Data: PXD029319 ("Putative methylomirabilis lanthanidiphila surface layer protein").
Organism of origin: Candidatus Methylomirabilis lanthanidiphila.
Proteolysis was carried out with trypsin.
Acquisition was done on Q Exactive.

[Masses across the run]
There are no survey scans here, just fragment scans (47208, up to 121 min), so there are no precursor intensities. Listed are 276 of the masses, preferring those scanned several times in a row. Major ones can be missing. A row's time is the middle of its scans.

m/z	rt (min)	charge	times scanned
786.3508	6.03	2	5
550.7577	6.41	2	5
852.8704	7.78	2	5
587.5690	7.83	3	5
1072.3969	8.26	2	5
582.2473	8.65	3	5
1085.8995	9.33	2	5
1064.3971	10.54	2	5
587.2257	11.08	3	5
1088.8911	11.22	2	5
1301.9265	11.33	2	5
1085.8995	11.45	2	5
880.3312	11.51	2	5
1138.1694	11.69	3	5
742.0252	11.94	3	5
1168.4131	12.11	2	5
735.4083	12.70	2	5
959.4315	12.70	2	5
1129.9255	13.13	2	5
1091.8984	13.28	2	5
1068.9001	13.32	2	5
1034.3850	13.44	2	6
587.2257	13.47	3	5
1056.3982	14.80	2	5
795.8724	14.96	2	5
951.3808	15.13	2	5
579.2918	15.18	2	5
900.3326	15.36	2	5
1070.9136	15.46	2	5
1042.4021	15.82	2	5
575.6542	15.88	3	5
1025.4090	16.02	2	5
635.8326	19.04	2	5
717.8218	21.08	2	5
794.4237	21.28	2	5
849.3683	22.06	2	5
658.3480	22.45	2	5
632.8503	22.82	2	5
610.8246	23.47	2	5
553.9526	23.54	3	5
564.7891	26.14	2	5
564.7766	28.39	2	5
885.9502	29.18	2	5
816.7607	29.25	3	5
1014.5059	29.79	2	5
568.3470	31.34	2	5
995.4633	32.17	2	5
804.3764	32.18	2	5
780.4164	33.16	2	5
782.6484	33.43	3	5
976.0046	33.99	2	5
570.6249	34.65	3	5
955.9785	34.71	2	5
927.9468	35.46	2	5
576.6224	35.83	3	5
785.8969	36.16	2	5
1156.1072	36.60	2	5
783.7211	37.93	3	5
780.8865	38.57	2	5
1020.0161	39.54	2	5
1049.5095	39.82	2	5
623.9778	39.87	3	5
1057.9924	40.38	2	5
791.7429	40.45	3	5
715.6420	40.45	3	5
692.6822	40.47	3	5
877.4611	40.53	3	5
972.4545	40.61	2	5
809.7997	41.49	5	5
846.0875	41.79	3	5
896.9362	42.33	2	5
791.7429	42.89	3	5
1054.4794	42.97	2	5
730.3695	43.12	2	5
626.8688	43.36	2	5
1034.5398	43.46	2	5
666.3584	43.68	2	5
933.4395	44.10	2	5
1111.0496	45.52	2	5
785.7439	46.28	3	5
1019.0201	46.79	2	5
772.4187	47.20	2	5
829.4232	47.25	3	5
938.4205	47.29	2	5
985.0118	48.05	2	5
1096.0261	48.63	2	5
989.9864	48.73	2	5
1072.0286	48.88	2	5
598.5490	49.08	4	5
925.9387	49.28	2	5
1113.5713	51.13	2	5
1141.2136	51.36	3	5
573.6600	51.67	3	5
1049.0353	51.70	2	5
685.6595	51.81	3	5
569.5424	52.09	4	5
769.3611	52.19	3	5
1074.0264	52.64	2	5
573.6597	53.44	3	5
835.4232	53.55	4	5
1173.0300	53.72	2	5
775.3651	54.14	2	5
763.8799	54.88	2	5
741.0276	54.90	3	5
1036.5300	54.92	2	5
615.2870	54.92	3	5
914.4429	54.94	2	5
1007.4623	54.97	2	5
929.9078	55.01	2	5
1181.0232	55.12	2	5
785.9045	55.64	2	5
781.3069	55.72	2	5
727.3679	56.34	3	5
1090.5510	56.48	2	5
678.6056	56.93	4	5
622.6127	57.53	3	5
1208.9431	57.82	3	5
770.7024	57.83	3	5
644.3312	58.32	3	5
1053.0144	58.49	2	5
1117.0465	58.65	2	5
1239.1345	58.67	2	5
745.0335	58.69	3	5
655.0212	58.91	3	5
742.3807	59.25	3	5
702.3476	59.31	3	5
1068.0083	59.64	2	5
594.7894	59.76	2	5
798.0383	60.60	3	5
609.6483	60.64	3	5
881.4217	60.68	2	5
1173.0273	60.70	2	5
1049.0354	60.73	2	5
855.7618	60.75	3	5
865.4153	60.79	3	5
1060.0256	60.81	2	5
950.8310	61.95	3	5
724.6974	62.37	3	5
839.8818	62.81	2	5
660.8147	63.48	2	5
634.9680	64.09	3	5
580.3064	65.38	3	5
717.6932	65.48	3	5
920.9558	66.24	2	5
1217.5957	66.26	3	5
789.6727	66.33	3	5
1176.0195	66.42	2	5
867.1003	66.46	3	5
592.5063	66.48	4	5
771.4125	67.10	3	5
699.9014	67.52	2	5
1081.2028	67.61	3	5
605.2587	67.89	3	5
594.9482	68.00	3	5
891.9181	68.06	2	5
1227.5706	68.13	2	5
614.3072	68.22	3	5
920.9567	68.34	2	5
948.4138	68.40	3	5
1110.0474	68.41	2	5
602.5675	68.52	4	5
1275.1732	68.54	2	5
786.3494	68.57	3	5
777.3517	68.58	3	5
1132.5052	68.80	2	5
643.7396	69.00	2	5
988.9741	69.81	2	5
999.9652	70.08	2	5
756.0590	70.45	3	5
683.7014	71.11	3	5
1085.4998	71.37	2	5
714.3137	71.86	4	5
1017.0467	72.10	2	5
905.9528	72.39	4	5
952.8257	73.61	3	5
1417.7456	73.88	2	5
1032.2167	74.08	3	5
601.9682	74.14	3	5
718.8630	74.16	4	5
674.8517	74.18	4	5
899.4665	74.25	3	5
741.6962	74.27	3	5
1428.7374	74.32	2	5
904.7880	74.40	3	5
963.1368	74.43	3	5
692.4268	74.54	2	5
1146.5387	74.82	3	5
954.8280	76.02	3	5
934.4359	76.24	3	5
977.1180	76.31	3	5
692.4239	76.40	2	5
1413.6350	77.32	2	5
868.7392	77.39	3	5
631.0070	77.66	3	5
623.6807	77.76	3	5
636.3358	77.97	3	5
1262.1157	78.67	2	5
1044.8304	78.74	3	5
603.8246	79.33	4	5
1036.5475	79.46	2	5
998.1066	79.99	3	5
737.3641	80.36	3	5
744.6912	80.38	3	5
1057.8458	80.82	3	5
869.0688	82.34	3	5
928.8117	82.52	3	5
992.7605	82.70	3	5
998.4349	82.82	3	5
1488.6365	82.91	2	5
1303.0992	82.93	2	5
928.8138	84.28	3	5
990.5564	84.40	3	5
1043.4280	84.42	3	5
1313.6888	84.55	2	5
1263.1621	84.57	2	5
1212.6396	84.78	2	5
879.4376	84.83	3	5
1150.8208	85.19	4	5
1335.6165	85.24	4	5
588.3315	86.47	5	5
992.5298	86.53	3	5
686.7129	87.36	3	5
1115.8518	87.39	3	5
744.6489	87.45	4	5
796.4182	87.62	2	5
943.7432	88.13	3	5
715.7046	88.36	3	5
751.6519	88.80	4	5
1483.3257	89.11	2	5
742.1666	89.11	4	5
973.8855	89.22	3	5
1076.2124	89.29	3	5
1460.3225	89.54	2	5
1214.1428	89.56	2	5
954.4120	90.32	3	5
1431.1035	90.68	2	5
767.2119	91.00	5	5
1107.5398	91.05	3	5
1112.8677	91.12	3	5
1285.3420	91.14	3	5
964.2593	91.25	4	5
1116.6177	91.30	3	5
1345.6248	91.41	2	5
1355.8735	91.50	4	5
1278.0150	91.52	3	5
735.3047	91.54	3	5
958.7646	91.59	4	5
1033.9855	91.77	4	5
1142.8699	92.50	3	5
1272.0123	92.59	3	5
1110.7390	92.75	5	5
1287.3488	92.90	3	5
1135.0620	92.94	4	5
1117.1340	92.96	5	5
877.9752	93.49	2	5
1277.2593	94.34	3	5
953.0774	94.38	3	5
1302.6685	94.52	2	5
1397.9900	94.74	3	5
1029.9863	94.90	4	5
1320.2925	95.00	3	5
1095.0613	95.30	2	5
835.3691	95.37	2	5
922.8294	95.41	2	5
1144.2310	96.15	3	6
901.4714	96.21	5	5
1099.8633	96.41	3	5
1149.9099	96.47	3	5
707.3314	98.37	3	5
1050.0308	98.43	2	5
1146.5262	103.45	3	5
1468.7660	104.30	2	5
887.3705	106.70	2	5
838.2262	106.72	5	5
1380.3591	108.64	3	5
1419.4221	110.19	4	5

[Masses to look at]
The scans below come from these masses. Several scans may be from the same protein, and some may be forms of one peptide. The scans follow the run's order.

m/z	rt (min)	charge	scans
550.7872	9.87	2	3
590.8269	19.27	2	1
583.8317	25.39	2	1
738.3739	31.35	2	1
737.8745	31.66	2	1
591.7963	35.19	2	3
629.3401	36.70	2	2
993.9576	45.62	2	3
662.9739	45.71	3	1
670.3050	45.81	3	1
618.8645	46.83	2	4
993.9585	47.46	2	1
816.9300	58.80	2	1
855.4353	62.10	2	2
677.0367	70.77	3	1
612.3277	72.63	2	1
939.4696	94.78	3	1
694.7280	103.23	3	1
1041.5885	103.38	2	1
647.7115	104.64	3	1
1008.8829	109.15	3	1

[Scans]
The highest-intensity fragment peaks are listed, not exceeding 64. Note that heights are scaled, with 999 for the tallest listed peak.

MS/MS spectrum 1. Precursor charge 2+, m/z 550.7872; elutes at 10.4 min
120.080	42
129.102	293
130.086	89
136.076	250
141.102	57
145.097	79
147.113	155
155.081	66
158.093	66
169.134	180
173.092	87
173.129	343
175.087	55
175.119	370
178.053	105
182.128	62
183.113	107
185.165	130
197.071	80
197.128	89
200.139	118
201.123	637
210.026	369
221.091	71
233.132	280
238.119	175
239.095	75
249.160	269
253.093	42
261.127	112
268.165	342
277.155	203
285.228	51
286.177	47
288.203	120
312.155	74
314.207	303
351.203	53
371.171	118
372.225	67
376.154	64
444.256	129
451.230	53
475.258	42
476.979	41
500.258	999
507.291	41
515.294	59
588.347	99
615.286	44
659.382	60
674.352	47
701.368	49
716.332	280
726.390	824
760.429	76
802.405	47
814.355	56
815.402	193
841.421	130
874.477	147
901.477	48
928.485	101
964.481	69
Identified fragments: 175.12 [y1], 500.26 [y4], 615.29 [y5], 716.33 [y6], 815.40 [y7], 928.49 [y8], 173.09 [b2], 286.18 [b3], 158.09 [y1-17], 155.08 [b2-18], 268.17 [b3-18], 145.10 [a2], 314.21 [TLV internal]
Best candidate: ATLVTDPNNR
P(correct): 0.99
Source protein: Uncharacterized protein (MELA_02953, A0A564ZMJ8)

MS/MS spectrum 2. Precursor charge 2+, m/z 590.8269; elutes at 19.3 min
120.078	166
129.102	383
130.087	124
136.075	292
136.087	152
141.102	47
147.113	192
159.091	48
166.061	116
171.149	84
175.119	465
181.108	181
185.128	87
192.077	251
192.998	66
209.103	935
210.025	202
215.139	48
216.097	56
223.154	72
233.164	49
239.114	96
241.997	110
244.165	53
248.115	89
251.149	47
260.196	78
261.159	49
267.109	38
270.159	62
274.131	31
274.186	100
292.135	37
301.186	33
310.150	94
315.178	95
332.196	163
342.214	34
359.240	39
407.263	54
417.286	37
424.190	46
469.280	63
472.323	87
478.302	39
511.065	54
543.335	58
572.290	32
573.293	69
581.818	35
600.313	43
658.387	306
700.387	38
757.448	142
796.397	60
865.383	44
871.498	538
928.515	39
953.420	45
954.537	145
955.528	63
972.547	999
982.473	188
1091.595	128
Identified fragments: 175.12 [y1], 359.24 [y3], 472.32 [y4], 301.19 [y5^2], 658.39 [y6], 757.45 [y7], 871.50 [y8], 972.55 [y9], 209.10 [b2], 310.15 [b3], 424.19 [b4], 342.21 [y3-17], 954.54 [y9-18], 955.53 [y9-17], 1091.60 [y10-18], 292.14 [b3-18], 181.11 [a2], 581.82 [prec-18^2], 185.13 [IA internal], 216.10 [TN internal], 239.11 [HT internal]
Best candidate: AHTNVGEIALR
P(correct): 0.99
Source protein: Membrane protein (MELA_02075, A0A564ZK25)

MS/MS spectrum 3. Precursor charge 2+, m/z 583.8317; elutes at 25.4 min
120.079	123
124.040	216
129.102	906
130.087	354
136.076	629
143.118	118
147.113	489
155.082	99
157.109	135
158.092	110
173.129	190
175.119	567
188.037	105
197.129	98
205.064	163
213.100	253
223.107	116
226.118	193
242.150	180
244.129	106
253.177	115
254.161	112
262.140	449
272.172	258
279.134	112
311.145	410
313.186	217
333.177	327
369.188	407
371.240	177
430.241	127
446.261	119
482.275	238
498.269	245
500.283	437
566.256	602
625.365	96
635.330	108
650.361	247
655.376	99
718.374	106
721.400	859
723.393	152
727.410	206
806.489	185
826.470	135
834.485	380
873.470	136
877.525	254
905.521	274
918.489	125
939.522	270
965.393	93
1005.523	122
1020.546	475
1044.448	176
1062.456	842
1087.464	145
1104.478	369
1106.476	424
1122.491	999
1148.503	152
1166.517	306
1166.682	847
Identified fragments: 147.11 [y1], 262.14 [y2], 333.18 [y3], 446.26 [y4], 254.16 [b2], 369.19 [b3], 482.28 [b4], 650.36 [b6], 721.40 [b7], 834.49 [b8], 905.52 [b9], 1020.55 [b10], 129.10 [y1-18], 130.09 [y1-17], 244.13 [y2-18], 806.49 [a8], 877.53 [a9]
Best candidate: RPDIPAALADK
P(correct): 0.99
Source protein: NADH dehydrogenase subunit L (MELA_00378, A0A564ZFG0)

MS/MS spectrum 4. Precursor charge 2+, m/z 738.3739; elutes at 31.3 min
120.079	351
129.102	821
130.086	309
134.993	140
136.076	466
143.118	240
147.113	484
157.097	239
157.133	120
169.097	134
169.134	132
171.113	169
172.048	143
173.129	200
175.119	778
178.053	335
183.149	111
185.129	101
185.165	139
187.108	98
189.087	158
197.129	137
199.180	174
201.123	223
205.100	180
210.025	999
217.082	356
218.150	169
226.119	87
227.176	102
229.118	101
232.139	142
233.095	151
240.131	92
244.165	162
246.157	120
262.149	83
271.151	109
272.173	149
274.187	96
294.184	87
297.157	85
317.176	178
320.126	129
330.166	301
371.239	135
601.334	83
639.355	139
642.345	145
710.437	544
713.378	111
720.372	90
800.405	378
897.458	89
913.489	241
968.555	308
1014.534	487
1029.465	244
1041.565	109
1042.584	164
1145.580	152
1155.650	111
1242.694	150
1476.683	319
Identified fragments: 175.12 [y1], 262.15 [y2], 713.38 [y6], 800.41 [y7], 913.49 [y8], 1014.53 [y9], 1145.58 [y10], 217.08 [b2], 330.17 [b3], 189.09 [a2]
Best candidate: SELMTLSSHVQSR picked at isotope +1
P(correct): 0.99
Source protein: Uncharacterized protein (MELA_02337, A0A564ZL93)

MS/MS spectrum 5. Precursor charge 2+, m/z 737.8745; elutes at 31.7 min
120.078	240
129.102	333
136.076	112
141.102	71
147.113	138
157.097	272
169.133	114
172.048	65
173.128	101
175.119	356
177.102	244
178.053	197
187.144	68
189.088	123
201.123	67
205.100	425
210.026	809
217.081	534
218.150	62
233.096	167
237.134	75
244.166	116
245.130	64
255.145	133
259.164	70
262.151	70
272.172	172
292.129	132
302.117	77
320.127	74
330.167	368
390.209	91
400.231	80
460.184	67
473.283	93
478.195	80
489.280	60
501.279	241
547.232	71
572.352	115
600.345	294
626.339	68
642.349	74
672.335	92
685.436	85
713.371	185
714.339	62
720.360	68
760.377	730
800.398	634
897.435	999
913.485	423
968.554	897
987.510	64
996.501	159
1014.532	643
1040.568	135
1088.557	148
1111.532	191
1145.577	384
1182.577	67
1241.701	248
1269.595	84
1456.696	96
Identified fragments: 175.12 [y1], 262.15 [y2], 390.21 [y3], 489.28 [y4], 626.34 [y5], 713.37 [y6], 800.40 [y7], 913.49 [y8], 1014.53 [y9], 1145.58 [y10], 217.08 [b2], 330.17 [b3], 189.09 [a2]
Best candidate: SELMTLSSHVQSR
P(correct): 0.99
Source protein: Uncharacterized protein (MELA_02337, A0A564ZL93)

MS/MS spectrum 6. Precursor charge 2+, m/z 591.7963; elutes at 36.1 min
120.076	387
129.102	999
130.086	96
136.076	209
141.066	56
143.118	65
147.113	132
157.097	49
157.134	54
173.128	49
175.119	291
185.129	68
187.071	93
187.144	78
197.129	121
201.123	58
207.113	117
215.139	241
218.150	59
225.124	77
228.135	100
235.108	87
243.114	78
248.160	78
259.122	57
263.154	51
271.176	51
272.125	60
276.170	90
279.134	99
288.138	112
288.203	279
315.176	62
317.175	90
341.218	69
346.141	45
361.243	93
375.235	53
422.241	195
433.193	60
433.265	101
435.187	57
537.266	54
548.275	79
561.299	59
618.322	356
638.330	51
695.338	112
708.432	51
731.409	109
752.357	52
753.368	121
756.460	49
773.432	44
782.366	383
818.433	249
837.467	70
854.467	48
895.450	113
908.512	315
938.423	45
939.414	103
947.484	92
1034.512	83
Identified fragments: none made
Best candidate: none found

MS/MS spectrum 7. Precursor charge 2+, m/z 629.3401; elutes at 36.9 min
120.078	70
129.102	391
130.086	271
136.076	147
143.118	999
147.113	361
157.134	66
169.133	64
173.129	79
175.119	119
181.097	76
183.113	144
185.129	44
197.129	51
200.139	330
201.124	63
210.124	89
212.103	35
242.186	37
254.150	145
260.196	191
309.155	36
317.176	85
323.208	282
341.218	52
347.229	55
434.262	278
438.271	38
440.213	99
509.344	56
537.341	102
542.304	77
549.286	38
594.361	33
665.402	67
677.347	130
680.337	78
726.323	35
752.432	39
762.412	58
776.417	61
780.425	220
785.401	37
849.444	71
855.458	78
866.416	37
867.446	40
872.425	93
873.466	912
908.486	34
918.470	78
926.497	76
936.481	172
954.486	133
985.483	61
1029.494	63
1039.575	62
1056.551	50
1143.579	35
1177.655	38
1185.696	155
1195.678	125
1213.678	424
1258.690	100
Identified fragments: 147.11 [y1], 260.20 [y2], 785.40 [y6], 872.43 [y7], 1056.55 [y9], 1143.58 [y10], 201.12 [b2], 129.10 [y1-18], 130.09 [y1-17], 242.19 [y2-18], 183.11 [b2-18], 254.15 [b3-18], 173.13 [a2]
Best candidate: LSAISSWHDIK picked at isotope +1
P(correct): 0.99
Source protein: NADH dehydrogenase subunit L (MELA_00378, A0A564ZFG0)

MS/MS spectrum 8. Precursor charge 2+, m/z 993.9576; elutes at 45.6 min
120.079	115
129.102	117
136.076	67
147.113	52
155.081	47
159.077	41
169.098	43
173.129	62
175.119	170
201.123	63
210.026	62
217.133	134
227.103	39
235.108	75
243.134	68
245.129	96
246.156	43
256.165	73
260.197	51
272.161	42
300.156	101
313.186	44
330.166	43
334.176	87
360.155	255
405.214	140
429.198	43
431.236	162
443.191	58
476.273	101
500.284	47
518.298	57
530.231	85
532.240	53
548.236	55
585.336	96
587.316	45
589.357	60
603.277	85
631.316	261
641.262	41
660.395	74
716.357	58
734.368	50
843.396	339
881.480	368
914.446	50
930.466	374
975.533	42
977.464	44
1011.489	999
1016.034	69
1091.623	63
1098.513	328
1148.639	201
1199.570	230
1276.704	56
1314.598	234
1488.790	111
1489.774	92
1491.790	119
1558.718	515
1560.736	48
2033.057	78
Identified fragments: 175.12 [y1], 246.16 [y2], 431.24 [y4], 631.32 [y6], 843.40 [y8], 1011.49 [y10], 1098.51 [y11], 1199.57 [y12], 1314.60 [y13], 1558.72 [y15], 300.16 [b3], 429.20 [b4], 159.08 [a2], 272.16 [a3], 169.10 [PA internal], 217.13 [PF-28 internal], 227.10 [EP internal], 243.13 [LE internal], 245.13 [PF internal], 360.16 [PFD internal], 548.24 [PFDTS internal], 120.08 [F immonium]
Best candidate: ADLEPFDTSPAPDAEGQAR
P(correct): 0.99
Source protein: Uncharacterized protein (MELA_02953, A0A564ZMJ8)

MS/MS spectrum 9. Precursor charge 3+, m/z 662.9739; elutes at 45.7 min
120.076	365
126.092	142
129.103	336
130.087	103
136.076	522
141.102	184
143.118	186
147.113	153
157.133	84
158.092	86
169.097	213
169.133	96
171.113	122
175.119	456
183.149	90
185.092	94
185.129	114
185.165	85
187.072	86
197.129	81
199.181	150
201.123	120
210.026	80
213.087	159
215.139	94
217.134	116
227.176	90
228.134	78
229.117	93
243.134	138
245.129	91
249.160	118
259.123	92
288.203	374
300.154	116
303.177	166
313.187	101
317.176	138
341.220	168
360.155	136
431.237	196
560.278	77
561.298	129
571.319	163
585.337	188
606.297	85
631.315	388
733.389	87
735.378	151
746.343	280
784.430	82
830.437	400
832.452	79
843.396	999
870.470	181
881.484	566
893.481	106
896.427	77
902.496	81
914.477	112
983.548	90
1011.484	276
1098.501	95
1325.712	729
The same neutral mass as scan 8, at another charge and at about the same time. The peaks in common include scan 8's b3, y1, y4, y6, y8 and y10.
Identified fragments: 175.12 [y1], 431.24 [y4], 560.28 [y5], 631.32 [y6], 746.34 [y7], 843.40 [y8], 1011.48 [y10], 187.07 [b2], 300.15 [b3], 158.09 [y1-17], 896.43 [y9-18], 360.16 [PFD internal]
Best candidate: ADLEPFDTSPAPDAEGQAR
P(correct): 0.98
Source protein: Uncharacterized protein (MELA_02953, A0A564ZMJ8)

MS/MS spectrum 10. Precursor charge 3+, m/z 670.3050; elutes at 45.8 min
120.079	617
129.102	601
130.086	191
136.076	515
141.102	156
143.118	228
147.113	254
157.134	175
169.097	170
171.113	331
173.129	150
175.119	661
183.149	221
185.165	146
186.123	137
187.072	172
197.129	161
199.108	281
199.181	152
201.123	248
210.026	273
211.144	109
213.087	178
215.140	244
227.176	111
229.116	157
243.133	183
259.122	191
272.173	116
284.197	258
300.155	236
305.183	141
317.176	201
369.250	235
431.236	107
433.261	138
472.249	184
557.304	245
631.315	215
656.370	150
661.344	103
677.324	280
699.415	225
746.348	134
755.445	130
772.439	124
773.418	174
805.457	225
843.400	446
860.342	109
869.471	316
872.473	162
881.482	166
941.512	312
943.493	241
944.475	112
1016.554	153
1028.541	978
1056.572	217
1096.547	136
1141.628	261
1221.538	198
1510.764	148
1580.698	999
Identified fragments: 175.12 [y1], 431.24 [y4], 631.32 [y6], 746.35 [y7], 843.40 [y8], 1580.70 [y15], 187.07 [b2], 300.16 [b3], 120.08 [F immonium]
Best candidate: ADLEPFDTSPAPDAEGQAR, carrying a sodium ion in place of a proton (+21.982 Da) at an undetermined site
P(correct): 0.40
Source protein: Uncharacterized protein (MELA_02953, A0A564ZMJ8), if the peptide is right

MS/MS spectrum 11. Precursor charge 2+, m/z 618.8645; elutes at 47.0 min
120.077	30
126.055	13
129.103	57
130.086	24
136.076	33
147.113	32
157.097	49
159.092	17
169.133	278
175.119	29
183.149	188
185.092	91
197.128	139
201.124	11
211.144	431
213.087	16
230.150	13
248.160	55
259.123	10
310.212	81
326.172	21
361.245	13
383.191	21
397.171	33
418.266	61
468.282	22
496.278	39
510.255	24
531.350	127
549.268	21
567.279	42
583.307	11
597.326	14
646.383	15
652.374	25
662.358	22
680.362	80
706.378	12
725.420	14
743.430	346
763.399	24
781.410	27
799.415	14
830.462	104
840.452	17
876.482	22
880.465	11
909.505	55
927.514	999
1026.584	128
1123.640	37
Identified fragments: 147.11 [y1], 248.16 [y2], 361.25 [y3], 418.27 [y4], 531.35 [y5], 646.38 [y6], 743.43 [y7], 830.46 [y8], 927.51 [y9], 1026.58 [y10], 1123.64 [y11], 211.14 [b2], 310.21 [b3], 706.38 [b7], 876.48 [b9], 129.10 [y1-18], 130.09 [y1-17], 230.15 [y2-18], 725.42 [y7-18], 909.51 [y9-18], 183.15 [a2], 157.10 [PS-28 internal], 169.13 [PV-28 internal], 185.09 [PS internal], 197.13 [PV internal], 213.09 [PD internal], 326.17 [PDL internal], 383.19 [PDLG internal], 397.17 [PSPD internal], 496.28 [PDLGI internal], 510.26 [PSPDL internal], 567.28 [PSPDLG internal], 597.33 [PDLGIT internal]
Best candidate: IPVPSPDLGITK
P(correct): 0.99
Source protein: Uncharacterized protein (MELA_02953, A0A564ZMJ8)

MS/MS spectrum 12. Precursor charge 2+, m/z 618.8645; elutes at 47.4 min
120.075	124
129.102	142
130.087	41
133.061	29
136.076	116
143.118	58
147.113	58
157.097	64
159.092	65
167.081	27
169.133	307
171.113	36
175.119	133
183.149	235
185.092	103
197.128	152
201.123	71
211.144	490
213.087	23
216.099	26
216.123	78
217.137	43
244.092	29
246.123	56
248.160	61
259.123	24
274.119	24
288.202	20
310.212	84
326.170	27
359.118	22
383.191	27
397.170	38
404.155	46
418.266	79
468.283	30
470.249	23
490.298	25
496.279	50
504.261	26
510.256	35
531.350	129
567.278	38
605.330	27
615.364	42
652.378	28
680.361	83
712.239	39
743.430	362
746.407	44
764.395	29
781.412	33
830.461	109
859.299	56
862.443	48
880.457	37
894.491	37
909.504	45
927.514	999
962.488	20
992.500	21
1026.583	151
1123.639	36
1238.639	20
The same precursor as scan 11 and at about the same time. The peaks in common include scan 11's y2, y4, y5, y7, y8, y9, y10 and y11.
Identified fragments: 147.11 [y1], 248.16 [y2], 418.27 [y4], 531.35 [y5], 743.43 [y7], 830.46 [y8], 927.51 [y9], 1026.58 [y10], 1123.64 [y11], 211.14 [b2], 310.21 [b3], 129.10 [y1-18], 130.09 [y1-17], 909.50 [y9-18], 183.15 [a2], 143.12 [LG-28 internal], 157.10 [PS-28 internal], 167.08 [PS-18 internal], 169.13 [PV-28 internal], 171.11 [LG internal], 185.09 [PS internal], 197.13 [PV internal], 213.09 [PD internal], 326.17 [PDL internal], 383.19 [PDLG internal], 397.17 [PSPD internal], 496.28 [PDLGI internal], 510.26 [PSPDL internal], 567.28 [PSPDLG internal]
Best candidate: IPVPSPDLGITK
P(correct): 0.99
Source protein: Uncharacterized protein (MELA_02953, A0A564ZMJ8)

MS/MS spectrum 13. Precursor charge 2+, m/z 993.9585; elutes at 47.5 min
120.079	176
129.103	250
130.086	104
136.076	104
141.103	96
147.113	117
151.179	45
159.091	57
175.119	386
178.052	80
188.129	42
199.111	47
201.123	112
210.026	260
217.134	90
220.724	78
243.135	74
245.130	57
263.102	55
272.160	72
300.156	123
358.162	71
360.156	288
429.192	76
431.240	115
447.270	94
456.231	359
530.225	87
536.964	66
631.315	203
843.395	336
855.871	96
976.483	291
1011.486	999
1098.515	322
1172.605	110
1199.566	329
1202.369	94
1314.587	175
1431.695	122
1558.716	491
Same precursor as scan 8, but 2 min later. Recurring here: scan 8's y4, y6, y8, y10, y11, y12, y13 and y15.
Identified fragments: 175.12 [y1], 431.24 [y4], 631.32 [y6], 843.40 [y8], 1011.49 [y10], 1098.52 [y11], 1199.57 [y12], 1314.59 [y13], 1558.72 [y15], 300.16 [b3], 272.16 [a3], 217.13 [PF-28 internal], 243.14 [LE internal], 245.13 [PF internal], 263.10 [FD internal], 358.16 [DLE internal], 360.16 [PFD internal], 120.08 [F immonium]
Best candidate: ADLEPFDTSPAPDAEGQAR
P(correct): 0.99
Source protein: Uncharacterized protein (MELA_02953, A0A564ZMJ8)

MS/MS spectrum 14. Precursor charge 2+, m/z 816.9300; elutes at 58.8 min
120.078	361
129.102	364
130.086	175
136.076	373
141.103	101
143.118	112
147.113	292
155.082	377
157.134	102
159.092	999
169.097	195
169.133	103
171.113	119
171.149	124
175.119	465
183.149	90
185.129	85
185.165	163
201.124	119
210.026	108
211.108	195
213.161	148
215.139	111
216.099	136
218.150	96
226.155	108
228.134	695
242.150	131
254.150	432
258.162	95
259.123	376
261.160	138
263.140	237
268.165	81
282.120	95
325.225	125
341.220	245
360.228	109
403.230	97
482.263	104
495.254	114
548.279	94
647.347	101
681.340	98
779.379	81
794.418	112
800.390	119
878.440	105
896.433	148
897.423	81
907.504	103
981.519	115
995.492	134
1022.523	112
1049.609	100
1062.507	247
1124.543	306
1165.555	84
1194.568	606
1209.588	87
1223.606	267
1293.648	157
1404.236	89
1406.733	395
Identified fragments: 147.11 [y1], 218.15 [y2], 495.25 [y5], 681.34 [y6], 896.43 [y8], 995.49 [y9], 1124.54 [y10], 1223.61 [y11], 254.15 [b3], 130.09 [y1-17], 201.12 [y2-17], 129.10 [a2], 226.16 [a3], 482.26 [PGVVE internal], 136.08 [Y immonium], 159.09 [W immonium]
Best candidate: GVPGVVEVSQWGGYAK
P(correct): 0.95
Source protein: Cation transporter (MELA_00971, A0A564ZJ77)

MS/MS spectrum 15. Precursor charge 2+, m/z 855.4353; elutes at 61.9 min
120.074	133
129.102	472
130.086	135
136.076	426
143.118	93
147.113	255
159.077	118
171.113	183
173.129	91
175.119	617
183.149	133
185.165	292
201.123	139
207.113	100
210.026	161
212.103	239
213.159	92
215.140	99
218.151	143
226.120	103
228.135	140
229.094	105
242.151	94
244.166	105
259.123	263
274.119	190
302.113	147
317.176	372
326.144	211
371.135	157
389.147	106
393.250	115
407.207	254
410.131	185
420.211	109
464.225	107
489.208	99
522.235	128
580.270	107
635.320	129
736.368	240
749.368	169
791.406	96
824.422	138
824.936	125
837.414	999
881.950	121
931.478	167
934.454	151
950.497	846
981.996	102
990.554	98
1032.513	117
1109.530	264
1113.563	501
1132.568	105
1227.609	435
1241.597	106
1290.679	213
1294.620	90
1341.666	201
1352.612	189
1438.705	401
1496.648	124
Identified fragments: 175.12 [y1], 407.21 [y3], 522.24 [y4], 635.32 [y5], 736.37 [y6], 837.41 [y7], 950.50 [y8], 1113.56 [y9], 1227.61 [y10], 1438.71 [y12], 171.11 [b2], 580.27 [b6-17], 143.12 [a2], 244.17 [a3], 159.08 [GT internal], 212.10 [PN internal], 215.14 [LT internal], 229.09 [NN internal], 326.14 [PNN internal], 489.21 [PNNY internal], 136.08 [Y immonium]
Best candidate: LGTPNNYLTTLDTMR
P(correct): 0.99
Source protein: Formyltransferase/hydrolase complex subunit alpha (FhcA) (MELA_02745, A0A564ZMB1)

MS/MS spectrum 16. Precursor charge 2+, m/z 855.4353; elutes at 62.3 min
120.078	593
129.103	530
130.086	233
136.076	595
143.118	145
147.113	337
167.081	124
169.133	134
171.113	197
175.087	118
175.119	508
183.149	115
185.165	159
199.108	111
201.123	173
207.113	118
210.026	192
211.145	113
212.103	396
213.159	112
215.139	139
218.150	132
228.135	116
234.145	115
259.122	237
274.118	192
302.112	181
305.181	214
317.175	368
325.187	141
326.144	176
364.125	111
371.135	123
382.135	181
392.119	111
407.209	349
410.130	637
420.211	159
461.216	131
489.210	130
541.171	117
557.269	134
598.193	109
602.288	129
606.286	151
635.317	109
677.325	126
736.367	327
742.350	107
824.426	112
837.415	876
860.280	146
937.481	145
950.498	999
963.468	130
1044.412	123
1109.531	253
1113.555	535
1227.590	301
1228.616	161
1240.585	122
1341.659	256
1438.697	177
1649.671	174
The same precursor as scan 15 and at about the same time. Recurring here: that scan's y3, y5, y6, y7, y8, y9, y10 and y12.
Identified fragments: 175.12 [y1], 407.21 [y3], 635.32 [y5], 736.37 [y6], 837.42 [y7], 950.50 [y8], 1113.56 [y9], 1227.59 [y10], 1341.66 [y11], 1438.70 [y12], 171.11 [b2], 742.35 [b7-18], 143.12 [a2], 326.14 [PNN internal], 489.21 [PNNY internal], 136.08 [Y immonium]
Best candidate: LGTPNNYLTTLDTMR
P(correct): 0.99
Source protein: Formyltransferase/hydrolase complex subunit alpha (FhcA) (MELA_02745, A0A564ZMB1)

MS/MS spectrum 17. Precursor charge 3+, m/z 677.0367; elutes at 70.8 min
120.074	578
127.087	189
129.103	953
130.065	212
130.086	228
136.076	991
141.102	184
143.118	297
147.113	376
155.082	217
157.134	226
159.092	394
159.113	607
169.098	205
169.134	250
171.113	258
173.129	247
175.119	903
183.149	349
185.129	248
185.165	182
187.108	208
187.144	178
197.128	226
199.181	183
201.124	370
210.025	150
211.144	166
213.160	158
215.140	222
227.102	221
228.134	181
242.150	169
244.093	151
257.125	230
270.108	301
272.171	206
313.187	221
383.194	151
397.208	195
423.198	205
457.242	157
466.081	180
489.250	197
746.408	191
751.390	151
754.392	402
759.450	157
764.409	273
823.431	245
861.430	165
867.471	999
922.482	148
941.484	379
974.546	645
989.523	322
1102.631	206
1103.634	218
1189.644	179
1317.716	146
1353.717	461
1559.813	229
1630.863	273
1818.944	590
Identified fragments: 175.12 [y1], 746.41 [y6], 861.43 [y7], 989.52 [y8], 1189.64 [y10], 1559.81 [y13], 1630.86 [y14], 1818.94 [y16], 211.14 [b2], 183.15 [a2]
Best candidate: LPSTALEQSIKDSLEIER
P(correct): 0.99
Source protein: Cation transporter (MELA_00971, A0A564ZJ77)

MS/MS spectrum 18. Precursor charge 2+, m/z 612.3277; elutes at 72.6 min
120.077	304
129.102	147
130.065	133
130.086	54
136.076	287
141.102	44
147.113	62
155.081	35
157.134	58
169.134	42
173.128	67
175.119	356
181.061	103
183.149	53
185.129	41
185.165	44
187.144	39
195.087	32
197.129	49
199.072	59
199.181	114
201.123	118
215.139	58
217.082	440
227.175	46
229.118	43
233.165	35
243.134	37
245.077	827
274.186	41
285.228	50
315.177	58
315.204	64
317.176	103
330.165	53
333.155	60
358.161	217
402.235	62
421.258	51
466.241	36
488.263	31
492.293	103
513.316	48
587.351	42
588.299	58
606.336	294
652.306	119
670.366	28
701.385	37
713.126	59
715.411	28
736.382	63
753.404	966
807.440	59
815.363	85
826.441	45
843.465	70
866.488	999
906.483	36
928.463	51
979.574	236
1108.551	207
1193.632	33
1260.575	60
Identified fragments: 175.12 [y1], 274.19 [y2], 421.26 [y3], 492.29 [y4], 606.34 [y5], 753.40 [y6], 866.49 [y7], 979.57 [y8], 245.08 [b2], 358.16 [b3], 736.38 [y6-17], 217.08 [a2], 330.17 [a3], 199.18 [IL-28 internal], 215.14 [EI-28 internal], 227.18 [IL internal], 243.13 [EI internal], 333.16 [FNA internal]
Best candidate: DEILFNAFVR
P(correct): 0.99
Source protein: NADH dehydrogenase subunit L (MELA_00378, A0A564ZFG0)

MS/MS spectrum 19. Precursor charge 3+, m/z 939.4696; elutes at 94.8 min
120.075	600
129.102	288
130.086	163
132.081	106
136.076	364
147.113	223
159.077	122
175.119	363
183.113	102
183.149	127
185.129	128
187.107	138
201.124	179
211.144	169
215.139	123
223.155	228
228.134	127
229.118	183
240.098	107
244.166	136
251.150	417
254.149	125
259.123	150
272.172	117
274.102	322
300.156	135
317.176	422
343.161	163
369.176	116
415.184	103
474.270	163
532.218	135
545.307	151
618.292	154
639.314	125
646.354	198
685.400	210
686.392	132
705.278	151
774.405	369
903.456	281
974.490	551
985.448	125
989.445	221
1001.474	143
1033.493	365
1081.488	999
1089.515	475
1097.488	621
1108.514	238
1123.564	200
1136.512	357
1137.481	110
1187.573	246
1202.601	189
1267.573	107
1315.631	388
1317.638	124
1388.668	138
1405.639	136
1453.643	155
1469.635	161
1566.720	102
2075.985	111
Identified fragments: none made
Best candidate: no reliable match

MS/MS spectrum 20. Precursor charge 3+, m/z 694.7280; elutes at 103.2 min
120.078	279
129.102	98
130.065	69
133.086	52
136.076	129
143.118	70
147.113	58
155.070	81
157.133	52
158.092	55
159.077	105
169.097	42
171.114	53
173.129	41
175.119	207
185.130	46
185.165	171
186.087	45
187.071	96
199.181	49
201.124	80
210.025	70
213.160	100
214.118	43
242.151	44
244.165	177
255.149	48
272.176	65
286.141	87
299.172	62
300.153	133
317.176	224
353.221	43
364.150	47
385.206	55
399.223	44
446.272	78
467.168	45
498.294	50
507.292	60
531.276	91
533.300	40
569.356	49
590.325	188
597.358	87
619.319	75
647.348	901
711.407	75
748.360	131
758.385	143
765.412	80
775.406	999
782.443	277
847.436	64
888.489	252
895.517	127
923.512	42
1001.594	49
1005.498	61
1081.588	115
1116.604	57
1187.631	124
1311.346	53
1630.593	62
Identified fragments: 175.12 [y1], 446.27 [y4], 533.30 [y5], 590.33 [y6], 647.35 [y7], 775.41 [y8], 888.49 [y9], 1116.60 [y11], 1187.63 [y12], 213.16 [b2], 385.21 [b4], 498.29 [b5], 597.36 [b6], 711.41 [b7], 782.44 [b8], 895.52 [b9], 1081.59 [b11], 158.09 [y1-17], 758.39 [y8-17], 765.41 [b8-17], 185.17 [a2], 143.12 [GL-28 internal], 157.13 [AI-28 internal], 159.08 [GT internal], 171.11 [GL internal], 185.13 [AI internal], 186.09 [NA internal], 187.07 [AD internal], 214.12 [VN internal], 242.15 [IQ internal], 286.14 [DGL internal], 299.17 [NAI internal], 300.15 [IAD internal]
Best candidate: IVDGLVNAIADLIQGGSGTLR
P(correct): 0.99
Source protein: NADH dehydrogenase subunit L (MELA_00378, A0A564ZFG0)

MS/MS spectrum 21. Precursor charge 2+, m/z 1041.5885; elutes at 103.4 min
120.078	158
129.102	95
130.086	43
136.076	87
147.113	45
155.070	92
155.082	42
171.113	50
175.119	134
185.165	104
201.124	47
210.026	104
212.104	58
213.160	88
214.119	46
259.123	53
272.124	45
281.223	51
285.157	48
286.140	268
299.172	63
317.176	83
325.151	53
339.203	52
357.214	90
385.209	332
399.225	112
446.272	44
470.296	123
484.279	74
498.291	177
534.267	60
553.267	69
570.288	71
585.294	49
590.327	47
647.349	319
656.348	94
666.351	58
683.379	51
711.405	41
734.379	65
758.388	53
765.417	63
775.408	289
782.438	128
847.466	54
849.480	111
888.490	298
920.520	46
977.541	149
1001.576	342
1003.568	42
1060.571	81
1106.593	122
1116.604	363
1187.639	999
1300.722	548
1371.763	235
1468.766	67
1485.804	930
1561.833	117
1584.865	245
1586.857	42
The same neutral mass as scan 20, at another charge and at about the same time. Recurring here: that scan's y1, y4, y6, y7, y8, y9, y11 and y12.
Identified fragments: 175.12 [y1], 446.27 [y4], 590.33 [y6], 647.35 [y7], 775.41 [y8], 888.49 [y9], 1001.58 [y10], 1116.60 [y11], 1187.64 [y12], 1300.72 [y13], 1371.76 [y14], 1485.80 [y15], 1584.87 [y16], 849.48 [y17^2], 213.16 [b2], 385.21 [b4], 498.29 [b5], 711.41 [b7], 782.44 [b8], 1468.77 [y15-17], 765.42 [b8-17], 185.17 [a2], 357.21 [a4], 470.30 [a5], 171.11 [GL internal], 214.12 [VN internal], 272.12 [VDG internal], 285.16 [VNA internal], 286.14 [DGL internal], 299.17 [NAI internal]
Best candidate: IVDGLVNAIADLIQGGSGTLR
P(correct): 0.99
Source protein: NADH dehydrogenase subunit L (MELA_00378, A0A564ZFG0)

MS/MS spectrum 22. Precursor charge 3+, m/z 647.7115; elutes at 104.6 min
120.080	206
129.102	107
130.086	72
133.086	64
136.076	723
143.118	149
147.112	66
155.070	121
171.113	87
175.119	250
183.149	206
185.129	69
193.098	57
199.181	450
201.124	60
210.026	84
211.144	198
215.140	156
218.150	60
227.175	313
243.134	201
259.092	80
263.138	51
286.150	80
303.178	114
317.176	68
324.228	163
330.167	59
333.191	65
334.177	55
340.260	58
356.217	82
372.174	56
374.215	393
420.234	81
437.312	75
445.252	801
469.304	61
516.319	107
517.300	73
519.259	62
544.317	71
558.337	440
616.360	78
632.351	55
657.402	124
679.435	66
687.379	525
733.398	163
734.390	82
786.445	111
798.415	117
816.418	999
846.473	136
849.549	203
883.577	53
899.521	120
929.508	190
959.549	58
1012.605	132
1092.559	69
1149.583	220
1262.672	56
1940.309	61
Identified fragments: 175.12 [y1], 303.18 [y2], 374.22 [y3], 445.25 [y4], 558.34 [y5], 687.38 [y6], 816.42 [y7], 929.51 [y8], 1092.56 [y9], 1149.58 [y10], 1262.67 [y11], 227.18 [b2], 340.26 [b3], 469.30 [b4], 679.44 [b6], 849.55 [b8], 1012.61 [b9], 286.15 [y2-17], 798.42 [y7-18], 199.18 [a2], 143.12 [LG-28 internal], 171.11 [LG internal], 183.15 [PL-28 internal], 185.13 [IA internal], 211.14 [PL internal], 215.14 [LE-28 internal], 243.13 [LE internal], 259.09 [EE internal], 324.23 [PLL internal], 334.18 [LGY internal], 356.22 [LLE internal], 372.17 [IEE internal], 544.32 [PLLGY internal], 136.08 [Y immonium]
Best candidate: LLLEPLLGYIEEIAAQR
P(correct): 0.99
Source protein: Permease (MELA_01107, A0A564ZHU4)

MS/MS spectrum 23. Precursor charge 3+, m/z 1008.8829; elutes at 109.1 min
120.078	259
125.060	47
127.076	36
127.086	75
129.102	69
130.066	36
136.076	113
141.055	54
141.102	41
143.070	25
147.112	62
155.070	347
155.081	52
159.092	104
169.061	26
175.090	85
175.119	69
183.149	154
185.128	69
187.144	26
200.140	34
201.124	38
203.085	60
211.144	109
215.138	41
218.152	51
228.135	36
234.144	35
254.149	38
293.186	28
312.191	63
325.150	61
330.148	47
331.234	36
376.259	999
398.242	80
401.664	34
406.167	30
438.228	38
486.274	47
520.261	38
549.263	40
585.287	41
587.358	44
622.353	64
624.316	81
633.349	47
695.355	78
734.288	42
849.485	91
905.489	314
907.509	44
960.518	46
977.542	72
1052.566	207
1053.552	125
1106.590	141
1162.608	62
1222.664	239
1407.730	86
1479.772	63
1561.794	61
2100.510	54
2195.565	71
Identified fragments: 147.11 [y1], 234.14 [y2], 624.32 [y5], 695.36 [y6], 905.49 [y8], 1052.57 [y9], 1222.66 [y11], 1407.73 [y13], 203.09 [b2], 1162.61 [b10], 129.10 [y1-18], 175.09 [a2], 312.19 [PIT internal], 486.27 [PLAGF internal], 120.08 [F immonium], 159.09 [W immonium]
Best candidate: AMPITTWTFLLASLANAGIFPLAGFWSK
P(correct): 0.90
Source protein: NADH dehydrogenase subunit L (MELA_00378, A0A564ZFG0)

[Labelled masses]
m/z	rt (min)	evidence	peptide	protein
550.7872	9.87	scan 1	ATLVTDPNNR	Uncharacterized protein (A0A564ZMJ8)
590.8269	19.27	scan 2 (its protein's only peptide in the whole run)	AHTNVGEIALR	Membrane protein (A0A564ZK25) (rests on one peptide)
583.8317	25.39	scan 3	RPDIPAALADK	NADH dehydrogenase subunit L (A0A564ZFG0)
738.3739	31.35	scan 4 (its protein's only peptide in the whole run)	SELMTLSSHVQSR picked at isotope +1	Uncharacterized protein (A0A564ZL93) (rests on one peptide)
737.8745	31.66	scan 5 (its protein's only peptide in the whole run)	SELMTLSSHVQSR	Uncharacterized protein (A0A564ZL93) (rests on one peptide)
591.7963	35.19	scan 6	unassigned	-
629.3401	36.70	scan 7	LSAISSWHDIK picked at isotope +1	NADH dehydrogenase subunit L (A0A564ZFG0)
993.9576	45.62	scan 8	ADLEPFDTSPAPDAEGQAR	Uncharacterized protein (A0A564ZMJ8)
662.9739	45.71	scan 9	ADLEPFDTSPAPDAEGQAR	Uncharacterized protein (A0A564ZMJ8)
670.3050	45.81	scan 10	ADLEPFDTSPAPDAEGQAR and a sodium ion in place of a proton (+21.982 Da), position not fixed by the fragments (only a guess)	Uncharacterized protein (A0A564ZMJ8), if the peptide is right
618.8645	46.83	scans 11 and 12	IPVPSPDLGITK	Uncharacterized protein (A0A564ZMJ8)
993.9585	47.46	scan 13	ADLEPFDTSPAPDAEGQAR	Uncharacterized protein (A0A564ZMJ8)
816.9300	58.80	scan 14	GVPGVVEVSQWGGYAK	Cation transporter (A0A564ZJ77)
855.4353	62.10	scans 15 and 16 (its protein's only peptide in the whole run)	LGTPNNYLTTLDTMR	Formyltransferase/hydrolase complex subunit alpha (FhcA) (A0A564ZMB1) (rests on one peptide)
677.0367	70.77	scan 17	LPSTALEQSIKDSLEIER	Cation transporter (A0A564ZJ77)
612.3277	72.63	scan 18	DEILFNAFVR	NADH dehydrogenase subunit L (A0A564ZFG0)
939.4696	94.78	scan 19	unassigned	-
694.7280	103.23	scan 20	IVDGLVNAIADLIQGGSGTLR	NADH dehydrogenase subunit L (A0A564ZFG0)
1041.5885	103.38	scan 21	IVDGLVNAIADLIQGGSGTLR	NADH dehydrogenase subunit L (A0A564ZFG0)
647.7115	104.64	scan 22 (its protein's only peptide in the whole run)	LLLEPLLGYIEEIAAQR	Permease (A0A564ZHU4) (rests on one peptide)
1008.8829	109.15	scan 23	AMPITTWTFLLASLANAGIFPLAGFWSK	NADH dehydrogenase subunit L (A0A564ZFG0)

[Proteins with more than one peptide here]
- Scans 1, 8, 9, 11, 12 and 13: 3 peptides of Uncharacterized protein (MELA_02953, A0A564ZMJ8). These scans cover residues 43-61, 82-93 and 179-188 of its 202 residues. Scan 10 may belong here too.
- Scans 3, 7, 18, 20, 21 and 23: 5 peptides of NADH dehydrogenase subunit L (MELA_00378, A0A564ZFG0). These scans cover residues 366-403, 554-564 and 619-650 of its 678 residues.
- Scans 14 and 17: 2 peptides of Cation transporter (MELA_00971, A0A564ZJ77). These scans cover residues 169-184 and 567-584 of its 1027 residues.